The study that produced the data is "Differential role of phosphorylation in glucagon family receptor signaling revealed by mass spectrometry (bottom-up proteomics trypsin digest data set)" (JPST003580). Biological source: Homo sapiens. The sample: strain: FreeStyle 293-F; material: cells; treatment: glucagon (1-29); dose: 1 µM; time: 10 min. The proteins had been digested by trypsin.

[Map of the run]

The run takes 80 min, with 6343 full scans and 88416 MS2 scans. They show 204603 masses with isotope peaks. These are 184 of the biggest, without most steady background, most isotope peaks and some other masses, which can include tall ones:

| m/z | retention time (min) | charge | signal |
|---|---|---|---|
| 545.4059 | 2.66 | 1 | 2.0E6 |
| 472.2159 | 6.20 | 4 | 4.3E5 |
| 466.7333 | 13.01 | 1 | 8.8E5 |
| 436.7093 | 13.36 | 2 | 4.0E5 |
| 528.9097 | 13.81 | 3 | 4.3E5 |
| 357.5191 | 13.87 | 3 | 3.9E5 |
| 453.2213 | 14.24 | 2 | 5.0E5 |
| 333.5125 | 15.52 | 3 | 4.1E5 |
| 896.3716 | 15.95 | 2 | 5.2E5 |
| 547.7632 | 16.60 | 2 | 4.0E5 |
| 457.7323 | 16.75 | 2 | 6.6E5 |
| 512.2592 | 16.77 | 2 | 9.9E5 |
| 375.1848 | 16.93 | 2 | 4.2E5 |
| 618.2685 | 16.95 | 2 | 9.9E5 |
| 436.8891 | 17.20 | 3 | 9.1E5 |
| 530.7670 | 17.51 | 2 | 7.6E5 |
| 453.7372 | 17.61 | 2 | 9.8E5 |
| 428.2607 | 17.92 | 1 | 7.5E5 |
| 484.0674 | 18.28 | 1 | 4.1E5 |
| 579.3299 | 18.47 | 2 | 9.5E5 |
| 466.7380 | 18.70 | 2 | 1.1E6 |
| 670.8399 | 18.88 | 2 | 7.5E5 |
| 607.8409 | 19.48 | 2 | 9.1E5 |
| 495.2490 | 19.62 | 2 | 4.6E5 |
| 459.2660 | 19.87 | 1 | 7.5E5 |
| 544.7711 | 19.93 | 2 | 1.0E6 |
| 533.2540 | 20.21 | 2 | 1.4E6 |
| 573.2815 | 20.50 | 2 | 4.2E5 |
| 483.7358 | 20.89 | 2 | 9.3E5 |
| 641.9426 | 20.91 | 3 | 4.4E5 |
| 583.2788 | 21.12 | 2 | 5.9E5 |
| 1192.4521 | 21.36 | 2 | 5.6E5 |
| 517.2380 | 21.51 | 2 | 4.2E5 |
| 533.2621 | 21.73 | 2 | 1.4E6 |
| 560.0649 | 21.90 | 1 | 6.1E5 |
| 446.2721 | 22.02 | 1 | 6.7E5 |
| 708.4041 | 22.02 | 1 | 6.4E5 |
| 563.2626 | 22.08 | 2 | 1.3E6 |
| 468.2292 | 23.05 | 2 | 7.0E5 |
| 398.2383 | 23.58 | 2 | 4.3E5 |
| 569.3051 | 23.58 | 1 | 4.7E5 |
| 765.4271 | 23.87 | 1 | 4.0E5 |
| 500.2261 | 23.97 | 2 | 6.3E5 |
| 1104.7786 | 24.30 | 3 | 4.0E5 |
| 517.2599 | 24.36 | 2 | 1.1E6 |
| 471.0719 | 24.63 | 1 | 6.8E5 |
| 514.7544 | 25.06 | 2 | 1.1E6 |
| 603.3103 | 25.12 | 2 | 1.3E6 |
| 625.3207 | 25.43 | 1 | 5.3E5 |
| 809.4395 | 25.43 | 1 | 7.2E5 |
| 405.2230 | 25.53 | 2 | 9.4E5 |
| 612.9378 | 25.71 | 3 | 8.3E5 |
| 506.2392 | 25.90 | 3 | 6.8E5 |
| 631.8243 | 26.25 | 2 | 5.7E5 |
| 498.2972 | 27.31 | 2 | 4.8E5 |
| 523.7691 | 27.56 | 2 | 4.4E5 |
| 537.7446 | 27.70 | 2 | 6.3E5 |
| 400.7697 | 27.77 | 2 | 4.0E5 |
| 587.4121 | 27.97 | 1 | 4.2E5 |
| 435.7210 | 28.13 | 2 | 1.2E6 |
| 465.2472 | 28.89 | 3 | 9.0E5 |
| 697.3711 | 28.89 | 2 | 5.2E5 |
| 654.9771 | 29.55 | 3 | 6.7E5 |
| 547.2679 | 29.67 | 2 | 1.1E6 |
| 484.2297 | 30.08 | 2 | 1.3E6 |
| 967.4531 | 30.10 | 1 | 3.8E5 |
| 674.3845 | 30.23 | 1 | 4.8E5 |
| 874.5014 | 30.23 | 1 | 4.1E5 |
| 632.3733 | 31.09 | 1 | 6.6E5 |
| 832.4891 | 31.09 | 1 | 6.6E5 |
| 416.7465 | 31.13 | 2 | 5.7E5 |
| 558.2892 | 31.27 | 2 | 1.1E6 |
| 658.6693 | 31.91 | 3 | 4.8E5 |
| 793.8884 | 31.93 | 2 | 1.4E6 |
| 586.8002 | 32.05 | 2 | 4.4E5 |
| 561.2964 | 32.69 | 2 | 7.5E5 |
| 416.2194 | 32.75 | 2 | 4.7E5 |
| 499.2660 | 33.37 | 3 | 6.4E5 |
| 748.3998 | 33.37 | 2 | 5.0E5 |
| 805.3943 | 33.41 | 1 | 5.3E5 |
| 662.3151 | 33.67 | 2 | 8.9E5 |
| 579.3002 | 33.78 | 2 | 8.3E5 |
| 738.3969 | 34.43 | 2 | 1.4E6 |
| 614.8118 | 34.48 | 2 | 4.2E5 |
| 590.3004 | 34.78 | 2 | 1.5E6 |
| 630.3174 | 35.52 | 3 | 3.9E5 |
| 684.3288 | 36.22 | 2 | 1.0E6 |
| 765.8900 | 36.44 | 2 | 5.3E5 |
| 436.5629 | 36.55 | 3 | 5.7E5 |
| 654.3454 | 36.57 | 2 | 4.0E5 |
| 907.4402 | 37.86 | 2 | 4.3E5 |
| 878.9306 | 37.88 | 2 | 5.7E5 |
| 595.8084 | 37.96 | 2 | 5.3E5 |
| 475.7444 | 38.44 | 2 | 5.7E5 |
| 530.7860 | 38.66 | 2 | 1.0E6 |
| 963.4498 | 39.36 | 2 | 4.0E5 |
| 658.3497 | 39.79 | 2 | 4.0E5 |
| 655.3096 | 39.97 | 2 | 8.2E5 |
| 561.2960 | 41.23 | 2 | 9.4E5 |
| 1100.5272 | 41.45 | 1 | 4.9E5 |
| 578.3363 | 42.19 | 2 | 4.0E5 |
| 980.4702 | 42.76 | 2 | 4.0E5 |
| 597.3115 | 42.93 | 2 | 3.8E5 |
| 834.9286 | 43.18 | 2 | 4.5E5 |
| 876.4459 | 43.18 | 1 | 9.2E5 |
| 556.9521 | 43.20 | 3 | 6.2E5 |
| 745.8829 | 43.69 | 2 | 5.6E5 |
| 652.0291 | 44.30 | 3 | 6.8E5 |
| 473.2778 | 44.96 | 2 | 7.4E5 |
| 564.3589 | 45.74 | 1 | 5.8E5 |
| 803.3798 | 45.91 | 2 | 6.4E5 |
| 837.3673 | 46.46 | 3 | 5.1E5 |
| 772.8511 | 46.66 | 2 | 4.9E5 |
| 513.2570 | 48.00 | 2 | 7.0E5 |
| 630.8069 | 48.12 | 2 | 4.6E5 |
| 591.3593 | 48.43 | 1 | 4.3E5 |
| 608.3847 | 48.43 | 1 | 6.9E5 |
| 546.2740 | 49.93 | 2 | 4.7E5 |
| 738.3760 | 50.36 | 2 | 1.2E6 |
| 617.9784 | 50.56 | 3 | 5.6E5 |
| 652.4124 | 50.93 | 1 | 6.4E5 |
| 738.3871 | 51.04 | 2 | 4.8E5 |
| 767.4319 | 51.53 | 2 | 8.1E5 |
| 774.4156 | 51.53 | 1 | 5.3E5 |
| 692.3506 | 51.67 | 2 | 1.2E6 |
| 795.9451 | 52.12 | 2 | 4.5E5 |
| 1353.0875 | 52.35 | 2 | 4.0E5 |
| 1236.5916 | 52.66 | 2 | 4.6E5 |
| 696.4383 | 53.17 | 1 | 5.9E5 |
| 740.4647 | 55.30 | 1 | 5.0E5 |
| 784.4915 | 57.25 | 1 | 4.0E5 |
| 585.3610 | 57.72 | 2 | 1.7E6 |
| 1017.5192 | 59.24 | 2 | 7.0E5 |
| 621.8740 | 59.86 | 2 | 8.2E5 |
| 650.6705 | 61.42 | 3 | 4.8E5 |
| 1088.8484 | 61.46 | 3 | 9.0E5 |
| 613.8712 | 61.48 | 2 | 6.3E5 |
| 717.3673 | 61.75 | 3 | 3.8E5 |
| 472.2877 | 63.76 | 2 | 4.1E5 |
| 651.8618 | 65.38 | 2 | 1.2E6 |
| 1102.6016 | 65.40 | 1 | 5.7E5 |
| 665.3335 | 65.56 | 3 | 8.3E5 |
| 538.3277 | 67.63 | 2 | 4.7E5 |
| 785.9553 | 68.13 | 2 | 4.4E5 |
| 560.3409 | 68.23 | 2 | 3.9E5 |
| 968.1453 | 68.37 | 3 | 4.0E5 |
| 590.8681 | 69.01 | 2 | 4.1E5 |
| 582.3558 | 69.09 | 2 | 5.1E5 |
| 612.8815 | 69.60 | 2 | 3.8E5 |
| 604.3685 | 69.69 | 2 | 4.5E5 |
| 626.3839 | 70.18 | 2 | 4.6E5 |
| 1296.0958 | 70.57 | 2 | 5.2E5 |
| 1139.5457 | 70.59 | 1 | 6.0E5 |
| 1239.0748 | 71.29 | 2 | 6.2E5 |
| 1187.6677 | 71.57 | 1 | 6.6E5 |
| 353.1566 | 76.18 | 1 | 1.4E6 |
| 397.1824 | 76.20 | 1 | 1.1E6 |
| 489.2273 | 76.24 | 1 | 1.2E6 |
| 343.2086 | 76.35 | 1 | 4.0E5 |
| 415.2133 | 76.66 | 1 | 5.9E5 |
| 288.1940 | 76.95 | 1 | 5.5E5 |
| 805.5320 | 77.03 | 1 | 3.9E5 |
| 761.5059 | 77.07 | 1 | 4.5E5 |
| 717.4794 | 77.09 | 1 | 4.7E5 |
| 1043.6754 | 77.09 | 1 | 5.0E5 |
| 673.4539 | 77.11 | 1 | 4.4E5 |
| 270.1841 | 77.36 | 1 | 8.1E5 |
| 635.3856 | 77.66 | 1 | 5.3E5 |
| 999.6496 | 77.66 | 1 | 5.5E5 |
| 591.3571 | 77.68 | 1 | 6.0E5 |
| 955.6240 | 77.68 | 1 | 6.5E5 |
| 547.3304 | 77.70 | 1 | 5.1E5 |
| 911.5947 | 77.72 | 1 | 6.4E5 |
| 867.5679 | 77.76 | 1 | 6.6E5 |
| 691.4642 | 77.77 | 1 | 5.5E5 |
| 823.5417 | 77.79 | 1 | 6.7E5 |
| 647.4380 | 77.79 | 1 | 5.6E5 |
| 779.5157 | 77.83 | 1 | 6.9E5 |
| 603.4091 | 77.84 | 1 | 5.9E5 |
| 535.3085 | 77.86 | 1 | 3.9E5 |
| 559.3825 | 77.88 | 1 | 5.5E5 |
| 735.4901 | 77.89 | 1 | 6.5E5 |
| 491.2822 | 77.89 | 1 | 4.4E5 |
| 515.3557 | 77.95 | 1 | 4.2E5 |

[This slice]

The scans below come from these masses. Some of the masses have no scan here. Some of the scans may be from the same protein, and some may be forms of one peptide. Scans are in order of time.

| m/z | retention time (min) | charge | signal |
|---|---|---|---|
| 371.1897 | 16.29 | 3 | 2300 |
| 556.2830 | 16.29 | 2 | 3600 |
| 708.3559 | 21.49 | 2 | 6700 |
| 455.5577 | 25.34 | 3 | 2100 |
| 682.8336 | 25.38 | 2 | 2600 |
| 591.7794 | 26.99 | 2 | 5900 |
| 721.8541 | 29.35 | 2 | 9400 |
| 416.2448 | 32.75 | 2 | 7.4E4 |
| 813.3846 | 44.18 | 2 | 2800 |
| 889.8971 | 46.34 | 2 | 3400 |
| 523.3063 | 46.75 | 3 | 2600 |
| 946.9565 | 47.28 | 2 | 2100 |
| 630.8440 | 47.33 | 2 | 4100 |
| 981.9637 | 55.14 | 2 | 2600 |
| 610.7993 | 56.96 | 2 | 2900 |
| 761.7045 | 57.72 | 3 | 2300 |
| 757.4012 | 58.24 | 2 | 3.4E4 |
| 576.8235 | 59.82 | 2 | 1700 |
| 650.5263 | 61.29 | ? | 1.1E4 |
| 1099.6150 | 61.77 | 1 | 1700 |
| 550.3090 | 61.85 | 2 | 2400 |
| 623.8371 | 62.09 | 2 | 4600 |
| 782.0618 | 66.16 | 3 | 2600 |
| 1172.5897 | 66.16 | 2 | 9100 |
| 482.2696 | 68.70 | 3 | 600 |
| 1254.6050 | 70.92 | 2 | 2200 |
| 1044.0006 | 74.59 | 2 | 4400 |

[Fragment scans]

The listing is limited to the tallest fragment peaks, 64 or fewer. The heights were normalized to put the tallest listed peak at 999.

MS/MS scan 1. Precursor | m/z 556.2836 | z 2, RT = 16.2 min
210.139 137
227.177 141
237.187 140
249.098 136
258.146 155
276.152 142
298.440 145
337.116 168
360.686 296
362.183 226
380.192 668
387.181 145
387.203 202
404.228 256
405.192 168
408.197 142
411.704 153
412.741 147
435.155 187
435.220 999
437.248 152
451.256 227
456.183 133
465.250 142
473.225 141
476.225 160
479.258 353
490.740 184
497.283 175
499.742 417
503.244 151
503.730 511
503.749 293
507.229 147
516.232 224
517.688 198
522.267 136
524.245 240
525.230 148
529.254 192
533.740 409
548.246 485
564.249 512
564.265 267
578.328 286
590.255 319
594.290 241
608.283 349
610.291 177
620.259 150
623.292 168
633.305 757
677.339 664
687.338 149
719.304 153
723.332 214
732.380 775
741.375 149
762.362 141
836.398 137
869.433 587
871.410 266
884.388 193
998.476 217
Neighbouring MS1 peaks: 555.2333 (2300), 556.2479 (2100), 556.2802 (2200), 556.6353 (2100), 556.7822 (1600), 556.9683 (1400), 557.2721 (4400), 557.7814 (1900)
Likeliest peptide: LEHVVEEEK, confident
Fragment matches: 258.146: y2-18 | 276.152: y2 | 362.183: b3-18 | 380.192: b3 | 387.181: y3-18 | 405.192: y3 | 435.220: y7(2+) | 479.258: b4 | 490.740: y8-18(2+) | 499.742: y8(2+) | 516.232: y4-18 | 578.328: b5 | 633.305: y5 | 732.380: y6 | 836.398: b7 | 869.433: y7 | 998.476: y8

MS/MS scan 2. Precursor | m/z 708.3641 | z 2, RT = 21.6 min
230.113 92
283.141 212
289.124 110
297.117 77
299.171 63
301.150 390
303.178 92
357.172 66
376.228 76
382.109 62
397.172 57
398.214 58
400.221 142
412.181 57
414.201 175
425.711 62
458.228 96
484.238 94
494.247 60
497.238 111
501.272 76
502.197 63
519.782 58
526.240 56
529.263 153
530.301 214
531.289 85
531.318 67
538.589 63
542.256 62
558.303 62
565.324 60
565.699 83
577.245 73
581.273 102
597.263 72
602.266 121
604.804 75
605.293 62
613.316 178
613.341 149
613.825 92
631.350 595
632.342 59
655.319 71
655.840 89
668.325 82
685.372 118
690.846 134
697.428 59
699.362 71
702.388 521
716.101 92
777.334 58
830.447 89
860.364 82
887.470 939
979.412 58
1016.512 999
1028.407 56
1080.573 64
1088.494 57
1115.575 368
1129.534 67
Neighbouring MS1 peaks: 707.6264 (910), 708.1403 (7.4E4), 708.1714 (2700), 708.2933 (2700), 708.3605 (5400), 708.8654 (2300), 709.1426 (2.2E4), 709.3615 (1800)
Likeliest peptide: ATQVEGQATNLQR, confident
Fragment matches: 230.113: internal-TQ | 283.141: b3-18 | 301.150: b3 | 303.178: y2 | 400.221: b4 | 414.201: internal-QVEG | 529.263: b5 | 530.301: y4 | 558.303: y10(2+) | 613.316: y11-18(2+) | 613.341: y5-18 | 631.350: y5 | 685.372: y6-17 | 699.362: prec-18(2+) | 702.388: y6 | 830.447: y7 | 887.470: y8 | 1016.512: y9 | 1115.575: y10

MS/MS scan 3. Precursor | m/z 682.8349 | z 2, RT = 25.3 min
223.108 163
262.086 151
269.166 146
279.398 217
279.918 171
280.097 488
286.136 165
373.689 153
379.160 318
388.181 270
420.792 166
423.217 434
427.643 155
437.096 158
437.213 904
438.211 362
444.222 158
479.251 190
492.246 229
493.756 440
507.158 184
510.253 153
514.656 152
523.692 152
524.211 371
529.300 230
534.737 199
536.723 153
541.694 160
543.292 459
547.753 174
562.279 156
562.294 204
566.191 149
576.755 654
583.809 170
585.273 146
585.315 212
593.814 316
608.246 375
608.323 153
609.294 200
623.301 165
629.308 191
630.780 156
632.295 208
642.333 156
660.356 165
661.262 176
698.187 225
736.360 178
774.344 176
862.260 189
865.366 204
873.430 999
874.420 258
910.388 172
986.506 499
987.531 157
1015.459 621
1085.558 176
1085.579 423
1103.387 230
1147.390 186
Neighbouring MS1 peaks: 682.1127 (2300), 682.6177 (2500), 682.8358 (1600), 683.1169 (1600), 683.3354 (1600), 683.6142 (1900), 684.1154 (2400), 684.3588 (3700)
Likeliest peptide: VLHEAEGHIVTC[Carbamidomethyl], confident
Fragment matches: 262.086: y2-18 | 280.097: y2 | 379.160: y3 | 437.213: b8(2+) | 492.246: y4 | 493.756: b9(2+) | 543.292: b10(2+) | 576.755: y10(2+) | 593.814: b11(2+) | 629.308: y5 | 736.360: b7 | 873.430: b8 | 986.506: b9 | 1015.459: y9 | 1085.579: b10

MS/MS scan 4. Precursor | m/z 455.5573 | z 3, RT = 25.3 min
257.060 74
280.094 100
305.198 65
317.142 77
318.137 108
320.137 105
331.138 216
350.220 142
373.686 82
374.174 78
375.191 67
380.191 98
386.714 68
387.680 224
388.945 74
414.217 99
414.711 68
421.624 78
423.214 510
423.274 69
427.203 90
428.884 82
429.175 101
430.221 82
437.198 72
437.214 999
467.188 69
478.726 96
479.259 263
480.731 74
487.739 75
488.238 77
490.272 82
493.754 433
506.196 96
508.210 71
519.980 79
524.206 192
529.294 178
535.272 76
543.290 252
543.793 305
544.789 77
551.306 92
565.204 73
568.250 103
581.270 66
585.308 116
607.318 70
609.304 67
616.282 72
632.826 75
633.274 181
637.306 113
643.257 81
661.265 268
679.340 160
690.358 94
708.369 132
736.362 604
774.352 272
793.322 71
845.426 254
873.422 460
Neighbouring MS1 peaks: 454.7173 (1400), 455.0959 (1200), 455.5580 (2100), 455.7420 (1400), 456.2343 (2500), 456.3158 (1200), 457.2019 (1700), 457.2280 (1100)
The same neutral mass as scan 3, at another charge and at about the same time. Shared peaks include that scan's b7, b8, b8(2+), b9(2+), b10(2+) and y2.
Likeliest peptide: VLHEAEGHIVTC[Carbamidomethyl], confident
Fragment matches: 280.094: y2 | 350.220: b3 | 380.191: internal-LHE | 437.214: b8(2+) | 467.188: internal-HEAE | 479.259: b4 | 493.754: b9(2+) | 543.290: b10(2+) | 543.793: b10(2+) isotope | 679.340: b6 | 708.369: a7 | 736.362: b7 | 845.426: a8 | 873.422: b8

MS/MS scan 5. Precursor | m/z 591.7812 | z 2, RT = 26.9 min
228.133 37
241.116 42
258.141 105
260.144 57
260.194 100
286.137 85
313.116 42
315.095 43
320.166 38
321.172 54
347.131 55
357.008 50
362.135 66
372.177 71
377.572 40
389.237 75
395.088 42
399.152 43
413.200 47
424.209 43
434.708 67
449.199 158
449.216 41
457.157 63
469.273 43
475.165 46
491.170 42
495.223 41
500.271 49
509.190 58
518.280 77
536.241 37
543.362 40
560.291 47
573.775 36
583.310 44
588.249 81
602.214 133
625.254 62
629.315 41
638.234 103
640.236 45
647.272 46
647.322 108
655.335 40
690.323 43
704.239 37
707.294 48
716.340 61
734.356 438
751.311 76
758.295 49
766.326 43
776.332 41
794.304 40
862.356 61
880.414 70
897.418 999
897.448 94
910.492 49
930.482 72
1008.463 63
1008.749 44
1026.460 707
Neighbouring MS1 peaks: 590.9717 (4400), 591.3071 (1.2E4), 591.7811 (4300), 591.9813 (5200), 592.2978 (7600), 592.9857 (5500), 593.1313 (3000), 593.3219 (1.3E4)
Likeliest peptide: [Carbamidomethyl]-VEYSEEELK, fairly confident
Fragment matches: 258.141: a2 | 260.194: y2 | 286.137: b2 | 372.177: internal-EEL | 389.237: y3 | 449.199: b3 | 449.216: y7(2+) | 475.165: internal-SEEE | 500.271: y4-18 | 518.280: y4 | 536.241: b4 | 629.315: y5-18 | 647.272: b5-18 | 647.322: y5 | 716.340: y6-18 | 734.356: y6 | 766.326: a6 | 794.304: b6 | 897.418: y7 | 1008.463: y8-18 | 1026.460: y8

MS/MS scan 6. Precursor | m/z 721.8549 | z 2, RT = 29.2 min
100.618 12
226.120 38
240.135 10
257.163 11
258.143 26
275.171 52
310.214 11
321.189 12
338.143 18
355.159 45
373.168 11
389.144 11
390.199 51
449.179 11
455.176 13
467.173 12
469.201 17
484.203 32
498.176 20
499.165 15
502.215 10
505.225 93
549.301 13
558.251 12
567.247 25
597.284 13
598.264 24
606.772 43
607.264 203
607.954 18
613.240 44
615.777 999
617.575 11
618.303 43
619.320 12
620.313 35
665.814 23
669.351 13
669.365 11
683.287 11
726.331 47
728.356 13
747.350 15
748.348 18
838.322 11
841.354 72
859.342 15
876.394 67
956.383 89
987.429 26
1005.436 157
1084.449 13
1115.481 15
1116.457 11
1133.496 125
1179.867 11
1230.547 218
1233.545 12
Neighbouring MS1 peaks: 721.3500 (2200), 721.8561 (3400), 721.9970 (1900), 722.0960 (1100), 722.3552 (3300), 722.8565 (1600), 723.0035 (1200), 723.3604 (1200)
Likeliest peptide: LVPQEEELDDQK, confident
Fragment matches: 226.120: internal-PQ | 258.143: y2-17 | 275.171: y2 | 310.214: b3 | 355.159: internal-PQE | 373.168: y3-17 | 390.199: y3 | 484.203: internal-PQEE | 505.225: y4 | 549.301: b5-18 | 558.251: y9-18(2+) | 567.247: y9(2+) | 606.772: y10-18(2+) | 607.264: y10-17(2+) | 615.777: y10(2+) | 618.303: y5 | 726.331: internal-PQEEEL | 747.350: y6 | 876.394: y7 | 987.429: y8-18 | 1005.436: y8 | 1115.481: y9-18 | 1133.496: y9 | 1230.547: y10

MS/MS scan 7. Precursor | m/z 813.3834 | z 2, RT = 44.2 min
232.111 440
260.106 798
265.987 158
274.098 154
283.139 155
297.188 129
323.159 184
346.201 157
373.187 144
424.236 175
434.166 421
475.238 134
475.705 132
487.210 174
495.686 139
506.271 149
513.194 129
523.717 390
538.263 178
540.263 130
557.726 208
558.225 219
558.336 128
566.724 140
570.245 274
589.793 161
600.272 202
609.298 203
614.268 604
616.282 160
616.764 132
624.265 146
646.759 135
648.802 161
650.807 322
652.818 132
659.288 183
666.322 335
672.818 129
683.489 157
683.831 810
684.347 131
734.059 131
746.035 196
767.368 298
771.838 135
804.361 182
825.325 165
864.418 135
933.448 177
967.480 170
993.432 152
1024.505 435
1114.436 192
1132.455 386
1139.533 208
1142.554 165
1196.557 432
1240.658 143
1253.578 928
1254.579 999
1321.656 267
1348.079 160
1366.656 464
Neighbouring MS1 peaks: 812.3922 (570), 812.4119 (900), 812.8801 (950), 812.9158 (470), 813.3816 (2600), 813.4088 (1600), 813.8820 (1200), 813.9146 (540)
Likeliest peptide: C[Carbamidomethyl]VIGGDGSLTGADTFR, confident
Fragment matches: 232.111: a2 | 260.106: b2 | 373.187: b3 | 475.238: y9-18(2+) | 538.263: y4 | 609.298: y5 | 659.288: b7 | 666.322: y6 | 683.831: y14(2+) | 767.368: y7 | 967.480: y9 | 1024.505: y10 | 1139.533: y11 | 1196.557: y12 | 1253.578: y13 | 1254.579: y13 isotope | 1366.656: y14

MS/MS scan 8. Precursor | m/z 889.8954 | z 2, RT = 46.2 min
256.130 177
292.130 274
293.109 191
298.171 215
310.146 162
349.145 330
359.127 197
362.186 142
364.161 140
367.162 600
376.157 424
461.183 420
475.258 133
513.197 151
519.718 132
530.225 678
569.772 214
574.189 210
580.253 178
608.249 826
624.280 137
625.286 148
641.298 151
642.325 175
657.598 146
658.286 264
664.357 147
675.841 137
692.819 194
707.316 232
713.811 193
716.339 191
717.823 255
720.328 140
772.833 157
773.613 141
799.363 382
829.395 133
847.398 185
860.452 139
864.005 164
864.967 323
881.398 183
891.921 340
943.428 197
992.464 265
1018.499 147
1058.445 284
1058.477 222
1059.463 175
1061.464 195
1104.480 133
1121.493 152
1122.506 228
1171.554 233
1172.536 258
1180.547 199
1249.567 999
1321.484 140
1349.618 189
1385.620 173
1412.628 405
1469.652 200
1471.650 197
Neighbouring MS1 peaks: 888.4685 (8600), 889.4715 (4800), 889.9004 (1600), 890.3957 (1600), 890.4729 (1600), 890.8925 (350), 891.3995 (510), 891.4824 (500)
Likeliest peptide: TMNNFLDREQYGQY, confident
Fragment matches: 292.130: y2-18 | 293.109: y2-17 | 367.162: y3 | 461.183: b4 | 513.197: y4-17 | 530.225: y4 | 580.253: a5 | 608.249: b5 | 625.286: b10(2+) | 658.286: y5 | 799.363: b13(2+) | 943.428: y7 | 992.464: b8 | 1058.445: y8 | 1104.480: b9-17 | 1121.493: b9 | 1249.567: b10 | 1412.628: b11 | 1469.652: b12

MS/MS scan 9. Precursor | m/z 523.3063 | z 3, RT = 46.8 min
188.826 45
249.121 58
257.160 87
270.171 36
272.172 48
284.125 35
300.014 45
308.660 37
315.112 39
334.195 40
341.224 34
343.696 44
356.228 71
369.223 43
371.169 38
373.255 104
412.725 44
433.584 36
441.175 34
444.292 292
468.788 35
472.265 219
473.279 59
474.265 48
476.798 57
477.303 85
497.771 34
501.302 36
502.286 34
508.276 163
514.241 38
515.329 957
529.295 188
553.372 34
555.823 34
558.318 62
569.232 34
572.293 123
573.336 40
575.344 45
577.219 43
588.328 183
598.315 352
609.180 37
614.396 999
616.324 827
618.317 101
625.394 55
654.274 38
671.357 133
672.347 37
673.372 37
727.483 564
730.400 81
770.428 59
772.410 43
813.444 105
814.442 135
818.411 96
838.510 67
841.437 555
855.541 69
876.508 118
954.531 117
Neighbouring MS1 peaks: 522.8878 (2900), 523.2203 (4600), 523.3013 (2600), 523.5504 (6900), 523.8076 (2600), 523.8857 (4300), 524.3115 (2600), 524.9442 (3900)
Likeliest peptide: RALMGSPQLVAAVVR, confident
Fragment matches: 257.160: y2-17 | 308.660: b6(2+) | 341.224: b3 | 356.228: y3-17 | 373.255: y3 | 444.292: y4 | 472.265: b4 | 476.798: y9(2+) | 515.329: y5 | 529.295: b5 | 588.328: a6 | 598.315: b6-18 | 614.396: y6 | 616.324: b6 | 727.483: y7 | 813.444: a8 | 838.510: y8-17 | 841.437: b8 | 855.541: y8 | 954.531: b9

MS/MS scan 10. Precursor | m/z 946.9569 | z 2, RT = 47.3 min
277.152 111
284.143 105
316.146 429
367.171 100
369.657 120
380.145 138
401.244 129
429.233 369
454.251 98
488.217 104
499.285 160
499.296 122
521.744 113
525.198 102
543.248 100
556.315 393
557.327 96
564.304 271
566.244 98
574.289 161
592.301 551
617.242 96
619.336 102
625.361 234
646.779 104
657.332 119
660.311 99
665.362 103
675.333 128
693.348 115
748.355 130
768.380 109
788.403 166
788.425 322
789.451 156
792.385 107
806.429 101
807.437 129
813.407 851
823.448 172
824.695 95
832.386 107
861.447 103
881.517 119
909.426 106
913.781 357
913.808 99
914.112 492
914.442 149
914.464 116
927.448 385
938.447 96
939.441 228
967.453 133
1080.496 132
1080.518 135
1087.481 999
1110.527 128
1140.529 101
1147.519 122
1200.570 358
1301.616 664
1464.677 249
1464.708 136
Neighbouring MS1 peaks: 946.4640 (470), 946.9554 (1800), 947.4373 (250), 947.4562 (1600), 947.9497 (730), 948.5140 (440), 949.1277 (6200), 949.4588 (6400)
Likeliest peptide: TDVLYTIC[Carbamidomethyl]NPC[Carbamidomethyl]GPVQR, confident
Fragment matches: 316.146: b3 | 429.233: b4 | 499.296: y4 | 556.315: y5 | 564.304: a5 | 574.289: b5-18 | 592.301: b5 | 675.333: b6-18 | 693.348: b6 | 788.425: b7-18 | 806.429: b7 | 813.407: y7 | 927.448: y8 | 938.447: prec-17(2+) | 1080.496: b9 | 1087.481: y9 | 1200.570: y10 | 1301.616: y11 | 1464.677: y12

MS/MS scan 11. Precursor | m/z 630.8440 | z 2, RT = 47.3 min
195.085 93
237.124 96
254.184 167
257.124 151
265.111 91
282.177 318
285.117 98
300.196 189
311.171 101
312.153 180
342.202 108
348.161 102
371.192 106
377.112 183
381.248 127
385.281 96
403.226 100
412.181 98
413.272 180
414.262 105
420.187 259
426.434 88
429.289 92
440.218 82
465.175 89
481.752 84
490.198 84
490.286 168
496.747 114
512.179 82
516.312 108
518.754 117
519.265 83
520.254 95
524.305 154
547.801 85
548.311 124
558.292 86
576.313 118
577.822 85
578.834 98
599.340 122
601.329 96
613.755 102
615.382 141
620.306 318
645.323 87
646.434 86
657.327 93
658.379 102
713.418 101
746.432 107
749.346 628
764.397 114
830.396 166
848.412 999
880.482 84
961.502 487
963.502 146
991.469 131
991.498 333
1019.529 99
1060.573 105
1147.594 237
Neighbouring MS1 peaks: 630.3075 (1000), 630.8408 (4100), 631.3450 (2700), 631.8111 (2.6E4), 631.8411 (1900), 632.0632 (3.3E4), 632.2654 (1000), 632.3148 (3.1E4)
Likeliest peptide: ISVIVETVYTH, confident
Fragment matches: 257.124: y2 | 282.177: b3-18 | 300.196: b3 | 342.202: internal-IVE | 385.281: a4 | 413.272: b4 | 420.187: y3 | 519.265: y4 | 620.306: y5 | 749.346: y6 | 830.396: y7-18 | 848.412: y7 | 961.502: y8 | 1060.573: y9 | 1147.594: y10

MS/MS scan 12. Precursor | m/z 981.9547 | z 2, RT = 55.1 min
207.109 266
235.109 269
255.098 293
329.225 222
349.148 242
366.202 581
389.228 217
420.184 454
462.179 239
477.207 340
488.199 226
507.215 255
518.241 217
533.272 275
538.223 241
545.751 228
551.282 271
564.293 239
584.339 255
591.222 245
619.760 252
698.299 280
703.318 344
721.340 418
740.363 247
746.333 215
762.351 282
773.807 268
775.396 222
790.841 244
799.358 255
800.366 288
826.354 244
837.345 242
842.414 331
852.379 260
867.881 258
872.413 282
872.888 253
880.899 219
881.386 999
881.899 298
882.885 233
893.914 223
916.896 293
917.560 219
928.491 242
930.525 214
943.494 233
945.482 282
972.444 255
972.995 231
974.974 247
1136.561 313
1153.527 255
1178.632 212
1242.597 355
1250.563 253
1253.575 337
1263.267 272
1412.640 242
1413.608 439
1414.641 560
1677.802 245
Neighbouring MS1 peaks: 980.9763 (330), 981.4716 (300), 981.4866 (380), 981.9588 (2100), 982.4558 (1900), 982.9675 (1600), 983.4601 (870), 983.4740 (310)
Likeliest peptide: unknown

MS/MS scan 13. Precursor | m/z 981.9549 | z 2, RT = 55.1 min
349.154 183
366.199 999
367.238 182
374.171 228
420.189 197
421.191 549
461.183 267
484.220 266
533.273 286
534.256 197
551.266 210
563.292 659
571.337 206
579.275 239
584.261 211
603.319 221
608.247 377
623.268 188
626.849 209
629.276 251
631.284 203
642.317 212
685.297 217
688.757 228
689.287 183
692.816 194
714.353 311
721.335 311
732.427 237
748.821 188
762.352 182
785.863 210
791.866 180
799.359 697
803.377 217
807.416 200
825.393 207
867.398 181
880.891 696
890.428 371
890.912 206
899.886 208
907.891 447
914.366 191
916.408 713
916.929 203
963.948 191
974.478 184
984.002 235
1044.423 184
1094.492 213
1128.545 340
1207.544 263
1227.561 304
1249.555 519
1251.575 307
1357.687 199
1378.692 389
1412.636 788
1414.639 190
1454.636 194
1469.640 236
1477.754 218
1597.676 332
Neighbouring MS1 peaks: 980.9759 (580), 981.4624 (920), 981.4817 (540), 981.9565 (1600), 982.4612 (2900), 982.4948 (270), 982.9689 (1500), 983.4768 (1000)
Against scan 8, the neutral mass is about 184.12 Da heavier. Recurring here: scan 8's b4, b5, b10, b11, b12 and b13(2+). Shifted by that mass: scan 8's y4 to 714.353 (y6 here).
Likeliest peptide: TMNNFLDREQYGQYAL, confident
Fragment matches: 349.154: internal-QYG | 366.199: y3 | 420.189: internal-GQYA | 461.183: b4 | 534.256: y5-17 | 608.247: b5 | 714.353: y6 | 721.335: b6 | 799.359: b13(2+) | 825.393: y7-17 | 880.891: b14(2+) | 907.891: b15-17(2+) | 916.408: b15(2+) | 1249.555: b10 | 1412.636: b11 | 1469.640: b12 | 1597.676: b13

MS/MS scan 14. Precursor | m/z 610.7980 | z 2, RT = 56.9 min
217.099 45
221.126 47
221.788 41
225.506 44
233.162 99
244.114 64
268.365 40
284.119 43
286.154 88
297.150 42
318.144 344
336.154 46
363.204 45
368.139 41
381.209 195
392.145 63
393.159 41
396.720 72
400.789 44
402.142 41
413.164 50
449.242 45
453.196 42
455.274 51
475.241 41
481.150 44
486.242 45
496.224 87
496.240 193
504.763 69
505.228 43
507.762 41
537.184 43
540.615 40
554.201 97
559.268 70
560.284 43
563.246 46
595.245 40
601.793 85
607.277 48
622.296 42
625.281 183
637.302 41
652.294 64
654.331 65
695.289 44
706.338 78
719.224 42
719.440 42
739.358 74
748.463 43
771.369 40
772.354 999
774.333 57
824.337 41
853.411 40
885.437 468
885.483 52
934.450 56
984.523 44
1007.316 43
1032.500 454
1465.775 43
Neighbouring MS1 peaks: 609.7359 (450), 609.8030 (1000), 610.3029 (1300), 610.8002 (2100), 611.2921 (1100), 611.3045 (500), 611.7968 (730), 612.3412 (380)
Likeliest peptide: STFLFEDFSK, confident
Fragment matches: 318.144: b3-18 | 336.154: b3 | 363.204: y3-18 | 381.209: y3 | 392.145: internal-FED | 449.242: b4 | 496.240: y4 | 505.228: internal-LFED | 601.793: prec-18(2+) | 607.277: y5-18 | 625.281: y5 | 772.354: y6 | 885.437: y7 | 1032.500: y8

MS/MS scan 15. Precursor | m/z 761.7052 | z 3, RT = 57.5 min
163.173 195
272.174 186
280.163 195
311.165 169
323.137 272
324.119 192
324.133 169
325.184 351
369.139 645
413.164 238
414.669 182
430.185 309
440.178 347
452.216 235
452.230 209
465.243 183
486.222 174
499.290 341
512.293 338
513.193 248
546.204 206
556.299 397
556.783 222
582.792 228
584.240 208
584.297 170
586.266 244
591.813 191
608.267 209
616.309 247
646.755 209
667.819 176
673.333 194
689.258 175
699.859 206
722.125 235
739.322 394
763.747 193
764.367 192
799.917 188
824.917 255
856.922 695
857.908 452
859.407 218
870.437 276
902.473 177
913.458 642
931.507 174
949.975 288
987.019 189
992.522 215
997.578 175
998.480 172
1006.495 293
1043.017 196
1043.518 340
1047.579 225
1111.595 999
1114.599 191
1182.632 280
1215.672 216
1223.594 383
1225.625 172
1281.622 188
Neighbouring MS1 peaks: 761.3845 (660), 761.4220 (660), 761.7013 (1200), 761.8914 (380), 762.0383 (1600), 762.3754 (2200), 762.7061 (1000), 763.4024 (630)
Likeliest peptide: EAADAIDAEGASAPLM[Oxidation]ELLHSR, fairly confident
Fragment matches: 369.139: b4-18 | 440.178: b5-18 | 512.293: y4 | 556.299: y9(2+) | 591.813: y10(2+) | 739.322: b8-18 | 824.917: y16-64(2+) | 856.922: y16(2+) | 913.458: y17(2+) | 1006.495: y19(2+) | 1111.595: y9 | 1182.632: y10

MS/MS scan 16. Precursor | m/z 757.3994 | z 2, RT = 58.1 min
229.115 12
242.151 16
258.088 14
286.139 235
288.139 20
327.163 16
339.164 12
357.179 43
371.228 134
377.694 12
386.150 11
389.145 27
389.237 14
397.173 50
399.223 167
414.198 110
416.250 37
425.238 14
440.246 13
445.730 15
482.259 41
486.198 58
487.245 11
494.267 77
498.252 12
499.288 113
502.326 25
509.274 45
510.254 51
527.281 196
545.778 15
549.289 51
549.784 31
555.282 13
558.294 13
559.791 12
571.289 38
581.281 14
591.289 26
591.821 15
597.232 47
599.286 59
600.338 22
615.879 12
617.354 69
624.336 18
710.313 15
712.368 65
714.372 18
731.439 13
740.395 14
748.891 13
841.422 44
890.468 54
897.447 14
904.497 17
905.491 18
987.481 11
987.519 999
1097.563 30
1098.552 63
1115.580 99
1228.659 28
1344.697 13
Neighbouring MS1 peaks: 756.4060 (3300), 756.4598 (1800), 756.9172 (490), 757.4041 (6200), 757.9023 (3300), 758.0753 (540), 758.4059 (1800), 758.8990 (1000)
Likeliest peptide: no peptide assigned

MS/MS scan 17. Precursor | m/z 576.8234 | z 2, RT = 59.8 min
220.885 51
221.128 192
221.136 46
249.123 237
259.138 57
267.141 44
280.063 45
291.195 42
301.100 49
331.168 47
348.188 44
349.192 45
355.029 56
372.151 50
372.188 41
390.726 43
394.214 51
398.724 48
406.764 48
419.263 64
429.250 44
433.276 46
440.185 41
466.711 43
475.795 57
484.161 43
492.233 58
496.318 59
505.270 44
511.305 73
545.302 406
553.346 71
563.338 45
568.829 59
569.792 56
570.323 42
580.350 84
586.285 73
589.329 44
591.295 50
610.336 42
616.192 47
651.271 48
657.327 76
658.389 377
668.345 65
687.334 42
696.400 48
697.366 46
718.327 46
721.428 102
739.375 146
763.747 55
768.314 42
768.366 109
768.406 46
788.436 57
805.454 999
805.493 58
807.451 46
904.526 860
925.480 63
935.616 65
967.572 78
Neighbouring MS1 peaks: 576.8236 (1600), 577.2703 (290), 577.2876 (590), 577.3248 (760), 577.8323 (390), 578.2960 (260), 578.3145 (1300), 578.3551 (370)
Likeliest peptide: TFVFLEQLR, confident
Fragment matches: 221.128: a2 | 249.123: b2 | 348.188: b3 | 394.214: internal-FVF | 545.302: y4 | 658.389: y5 | 788.436: y6-17 | 805.454: y6 | 904.526: y7

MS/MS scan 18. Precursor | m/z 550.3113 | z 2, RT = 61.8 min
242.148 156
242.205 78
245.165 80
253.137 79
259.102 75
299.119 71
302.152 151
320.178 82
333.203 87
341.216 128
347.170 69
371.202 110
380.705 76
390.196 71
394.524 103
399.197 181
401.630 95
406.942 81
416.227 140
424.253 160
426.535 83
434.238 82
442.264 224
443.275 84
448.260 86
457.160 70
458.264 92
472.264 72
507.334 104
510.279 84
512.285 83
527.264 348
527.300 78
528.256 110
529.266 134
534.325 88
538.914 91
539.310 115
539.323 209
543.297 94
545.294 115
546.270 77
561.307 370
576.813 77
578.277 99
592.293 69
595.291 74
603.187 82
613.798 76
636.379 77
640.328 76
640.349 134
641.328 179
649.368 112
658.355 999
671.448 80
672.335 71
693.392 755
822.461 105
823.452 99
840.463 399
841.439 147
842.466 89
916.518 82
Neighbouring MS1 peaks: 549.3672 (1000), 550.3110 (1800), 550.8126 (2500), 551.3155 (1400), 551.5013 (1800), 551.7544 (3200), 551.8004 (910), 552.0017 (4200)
Likeliest peptide: IQVTPPGFQL, confident
Fragment matches: 242.148: b2 | 302.152: internal-PGF | 341.216: b3 | 390.196: y3-17 | 424.253: b4-18 | 442.264: b4 | 527.264: internal-PPGFQ | 539.323: b5 | 561.307: y5 | 636.379: b6 | 641.328: y6-17 | 658.355: y6 | 693.392: b7 | 822.461: b8-18 | 840.463: b8 | 841.439: y8-17

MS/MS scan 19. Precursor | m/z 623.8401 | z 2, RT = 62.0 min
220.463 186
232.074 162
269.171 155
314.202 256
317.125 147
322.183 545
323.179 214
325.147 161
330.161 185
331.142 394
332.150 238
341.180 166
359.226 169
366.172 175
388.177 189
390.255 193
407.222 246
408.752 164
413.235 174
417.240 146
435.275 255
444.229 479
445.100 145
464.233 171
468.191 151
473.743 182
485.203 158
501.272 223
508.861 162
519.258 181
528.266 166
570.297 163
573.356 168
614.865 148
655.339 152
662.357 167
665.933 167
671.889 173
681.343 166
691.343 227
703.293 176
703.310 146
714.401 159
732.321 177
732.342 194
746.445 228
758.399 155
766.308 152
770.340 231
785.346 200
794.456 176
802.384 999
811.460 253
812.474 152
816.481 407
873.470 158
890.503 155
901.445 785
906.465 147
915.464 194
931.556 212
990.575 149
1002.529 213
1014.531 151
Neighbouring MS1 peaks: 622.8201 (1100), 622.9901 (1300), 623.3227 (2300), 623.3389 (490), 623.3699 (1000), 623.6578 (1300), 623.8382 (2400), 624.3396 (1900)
Likeliest peptide: VAC[Carbamidomethyl]ITEQVLTL, confident
Fragment matches: 331.142: b3 | 444.229: b4 | 573.356: y5 | 785.346: b7-17 | 802.384: b7 | 901.445: b8 | 1014.531: b9

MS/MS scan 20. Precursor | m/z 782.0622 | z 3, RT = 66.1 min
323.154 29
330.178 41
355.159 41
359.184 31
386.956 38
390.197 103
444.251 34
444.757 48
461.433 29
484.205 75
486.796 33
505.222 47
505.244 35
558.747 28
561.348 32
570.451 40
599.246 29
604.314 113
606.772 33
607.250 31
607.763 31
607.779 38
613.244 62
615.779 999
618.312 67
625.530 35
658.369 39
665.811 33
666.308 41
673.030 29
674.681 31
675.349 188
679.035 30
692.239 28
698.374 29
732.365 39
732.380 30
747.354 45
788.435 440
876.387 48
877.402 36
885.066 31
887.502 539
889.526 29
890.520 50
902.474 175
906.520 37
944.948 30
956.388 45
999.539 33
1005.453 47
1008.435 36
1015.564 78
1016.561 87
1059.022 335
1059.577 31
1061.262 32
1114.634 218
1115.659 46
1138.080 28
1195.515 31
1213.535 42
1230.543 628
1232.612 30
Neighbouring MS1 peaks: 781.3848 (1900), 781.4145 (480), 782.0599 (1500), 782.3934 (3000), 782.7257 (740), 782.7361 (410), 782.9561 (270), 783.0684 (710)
Against scan 6, the neutral mass is about 901.47 Da heavier. Shared peaks include that scan's y3, y4, y5, y6, y7, y8, y10 and y10(2+).
Likeliest peptide: NIPPYFVALVPQEEELDDQK, confident
Fragment matches: 355.159: internal-PQE | 390.197: y3 | 484.205: internal-PQEE | 505.222: y4 | 505.244: internal-PPYF | 558.747: y9-17(2+) | 604.314: internal-PPYFV | 606.772: y10-18(2+) | 613.244: internal-PQEEE | 615.779: y10(2+) | 618.312: y5 | 675.349: internal-PPYFVA | 732.365: b6 | 747.354: y6 | 876.387: y7 | 902.474: b8 | 1005.453: y8 | 1015.564: b9 | 1016.561: b9 isotope | 1059.022: y18(2+) | 1114.634: b10 | 1213.535: y10-17 | 1230.543: y10

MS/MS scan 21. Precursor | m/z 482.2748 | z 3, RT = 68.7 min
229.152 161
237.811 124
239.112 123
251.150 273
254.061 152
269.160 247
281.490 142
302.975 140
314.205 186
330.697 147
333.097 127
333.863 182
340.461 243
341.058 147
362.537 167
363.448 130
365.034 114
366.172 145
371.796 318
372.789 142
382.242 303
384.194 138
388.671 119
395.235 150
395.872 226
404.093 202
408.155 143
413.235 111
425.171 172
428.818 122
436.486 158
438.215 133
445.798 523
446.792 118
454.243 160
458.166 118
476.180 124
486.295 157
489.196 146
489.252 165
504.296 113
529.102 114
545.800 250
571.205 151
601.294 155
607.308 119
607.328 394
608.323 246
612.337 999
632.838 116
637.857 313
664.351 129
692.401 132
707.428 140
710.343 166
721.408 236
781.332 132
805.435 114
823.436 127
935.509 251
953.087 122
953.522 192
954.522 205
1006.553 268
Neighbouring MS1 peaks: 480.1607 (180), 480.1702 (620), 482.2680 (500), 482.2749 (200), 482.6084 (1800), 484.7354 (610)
Likeliest peptide: GLALHDILTEIHL, confident
Fragment matches: 251.150: y2-18 | 269.160: y2 | 382.242: y3 | 545.800: y9(2+) | 607.328: b6 | 612.337: y5 | 637.857: y11(2+) | 935.509: y8-18 | 953.522: y8 | 954.522: y8 isotope

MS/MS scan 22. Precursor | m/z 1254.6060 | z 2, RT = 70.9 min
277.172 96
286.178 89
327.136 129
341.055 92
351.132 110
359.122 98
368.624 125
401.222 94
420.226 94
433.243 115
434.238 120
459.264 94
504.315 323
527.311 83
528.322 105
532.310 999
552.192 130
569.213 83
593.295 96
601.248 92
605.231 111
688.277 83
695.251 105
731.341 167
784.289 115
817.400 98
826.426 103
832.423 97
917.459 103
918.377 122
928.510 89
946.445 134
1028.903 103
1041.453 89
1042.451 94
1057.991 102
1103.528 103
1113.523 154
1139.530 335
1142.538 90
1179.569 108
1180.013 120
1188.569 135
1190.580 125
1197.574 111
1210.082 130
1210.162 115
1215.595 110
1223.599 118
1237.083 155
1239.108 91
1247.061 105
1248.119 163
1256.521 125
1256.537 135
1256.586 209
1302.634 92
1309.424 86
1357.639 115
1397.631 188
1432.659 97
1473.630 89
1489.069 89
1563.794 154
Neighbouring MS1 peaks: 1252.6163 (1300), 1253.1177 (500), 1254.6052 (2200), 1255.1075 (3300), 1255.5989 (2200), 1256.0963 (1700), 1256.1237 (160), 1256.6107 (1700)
Likeliest peptide: ITAFVPNDGC[Carbamidomethyl]LNFIEENDEVLV, fairly confident
Fragment matches: 286.178: b3 | 359.122: internal-END | 433.243: b4 | 532.310: b5 | 817.400: y7 | 946.445: y8 | 1188.569: b11 | 1302.634: b12 | 1432.659: b13-17

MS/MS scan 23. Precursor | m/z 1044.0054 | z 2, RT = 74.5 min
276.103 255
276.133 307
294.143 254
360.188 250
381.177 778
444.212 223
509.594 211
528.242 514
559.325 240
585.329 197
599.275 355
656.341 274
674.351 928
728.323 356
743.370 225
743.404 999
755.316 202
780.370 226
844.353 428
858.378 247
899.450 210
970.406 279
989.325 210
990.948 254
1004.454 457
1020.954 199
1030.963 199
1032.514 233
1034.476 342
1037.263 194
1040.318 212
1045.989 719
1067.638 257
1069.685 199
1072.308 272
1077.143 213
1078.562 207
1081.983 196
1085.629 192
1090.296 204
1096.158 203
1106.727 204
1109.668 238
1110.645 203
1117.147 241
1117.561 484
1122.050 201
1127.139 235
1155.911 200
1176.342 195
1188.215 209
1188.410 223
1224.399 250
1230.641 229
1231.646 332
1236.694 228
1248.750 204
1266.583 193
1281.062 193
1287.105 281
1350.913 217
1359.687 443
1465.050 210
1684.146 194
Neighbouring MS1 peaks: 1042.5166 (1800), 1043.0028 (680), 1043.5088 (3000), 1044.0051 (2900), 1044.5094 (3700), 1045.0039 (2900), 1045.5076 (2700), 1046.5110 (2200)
Likeliest peptide: NLSPYVSNELLEEAFSQF, confident
Fragment matches: 276.133: y2-18 | 294.143: y2 | 381.177: y3 | 528.242: y4 | 599.275: y5 | 656.341: b6-18 | 674.351: b6 | 728.323: y6 | 743.370: b7-18 | 1004.454: b9 | 1117.561: b10 | 1230.641: b11 | 1231.646: b11 isotope | 1359.687: b12

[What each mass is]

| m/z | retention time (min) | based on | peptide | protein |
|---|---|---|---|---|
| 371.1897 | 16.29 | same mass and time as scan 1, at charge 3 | LEHVVEEEK | RFC5 |
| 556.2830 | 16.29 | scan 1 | LEHVVEEEK | RFC5 |
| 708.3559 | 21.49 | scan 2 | ATQVEGQATNLQR | JUP |
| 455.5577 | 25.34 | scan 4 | VLHEAEGHIVTC[Carbamidomethyl] | SNRPD3 |
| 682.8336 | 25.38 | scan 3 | VLHEAEGHIVTC[Carbamidomethyl] | SNRPD3 |
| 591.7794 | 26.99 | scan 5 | [Carbamidomethyl]-VEYSEEELK | XRCC6 |
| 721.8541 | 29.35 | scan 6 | LVPQEEELDDQK | XRCC6 |
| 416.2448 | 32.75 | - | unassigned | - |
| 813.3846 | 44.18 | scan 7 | C[Carbamidomethyl]VIGGDGSLTGADTFR | PFKM |
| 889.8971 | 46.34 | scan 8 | TMNNFLDREQYGQY | DSG1, a contaminant |
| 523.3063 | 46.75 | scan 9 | RALMGSPQLVAAVVR | JUP |
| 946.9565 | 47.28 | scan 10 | TDVLYTIC[Carbamidomethyl]NPC[Carbamidomethyl]GPVQR | HNRNPL |
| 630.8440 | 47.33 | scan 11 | ISVIVETVYTH | RPN1 |
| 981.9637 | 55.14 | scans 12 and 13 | TMNNFLDREQYGQYAL | DSG1, a contaminant |
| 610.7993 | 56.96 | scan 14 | STFLFEDFSK | TMEM97 |
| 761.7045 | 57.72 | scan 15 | EAADAIDAEGASAPLM[Oxidation]ELLHSR | JUP |
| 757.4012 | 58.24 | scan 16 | unassigned | - |
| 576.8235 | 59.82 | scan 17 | TFVFLEQLR | SLC25A10 |
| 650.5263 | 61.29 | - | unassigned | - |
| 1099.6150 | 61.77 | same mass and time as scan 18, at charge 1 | IQVTPPGFQL | XRCC6 |
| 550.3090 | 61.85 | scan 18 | IQVTPPGFQL | XRCC6 |
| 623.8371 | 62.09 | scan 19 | VAC[Carbamidomethyl]ITEQVLTL | RPN1 |
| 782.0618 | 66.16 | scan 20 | NIPPYFVALVPQEEELDDQK | XRCC6 |
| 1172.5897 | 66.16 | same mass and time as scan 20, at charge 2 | NIPPYFVALVPQEEELDDQK | XRCC6 |
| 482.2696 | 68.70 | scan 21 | GLALHDILTEIHL | RFC5 |
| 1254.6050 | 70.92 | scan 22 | ITAFVPNDGC[Carbamidomethyl]LNFIEENDEVLV | RPS23 |
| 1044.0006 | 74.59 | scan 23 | NLSPYVSNELLEEAFSQF | SFPQ |

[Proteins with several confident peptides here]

- Scans 1 and 21: 2 peptides of Replication factor C subunit 5 (RFC5, P40937). These scans cover residues 186-194 and 274-286 of its 340 residues.
- Scans 2, 9 and 15: 3 peptides of Junction plakoglobin (JUP, P14923). These scans cover residues 103-115, 177-191 and 616-637 of its 745 residues.
- Scans 5, 6, 18 and 20: 4 peptides of X-ray repair cross-complementing protein 6 (XRCC6, P12956). These scans cover residues 405-434 and 557-565 of its 609 residues.
- Scans 8 and 13: 2 peptides of Desmoglein-1 (DSG1, Q02413), a common contaminant. These scans cover residues 220-235 of its 1049 residues.
- Scans 11 and 19: 2 peptides of Dolichyl-diphosphooligosaccharide--protein glycosyltransferase subunit 1 (RPN1, P04843). These scans cover residues 127-137 and 475-485 of its 607 residues.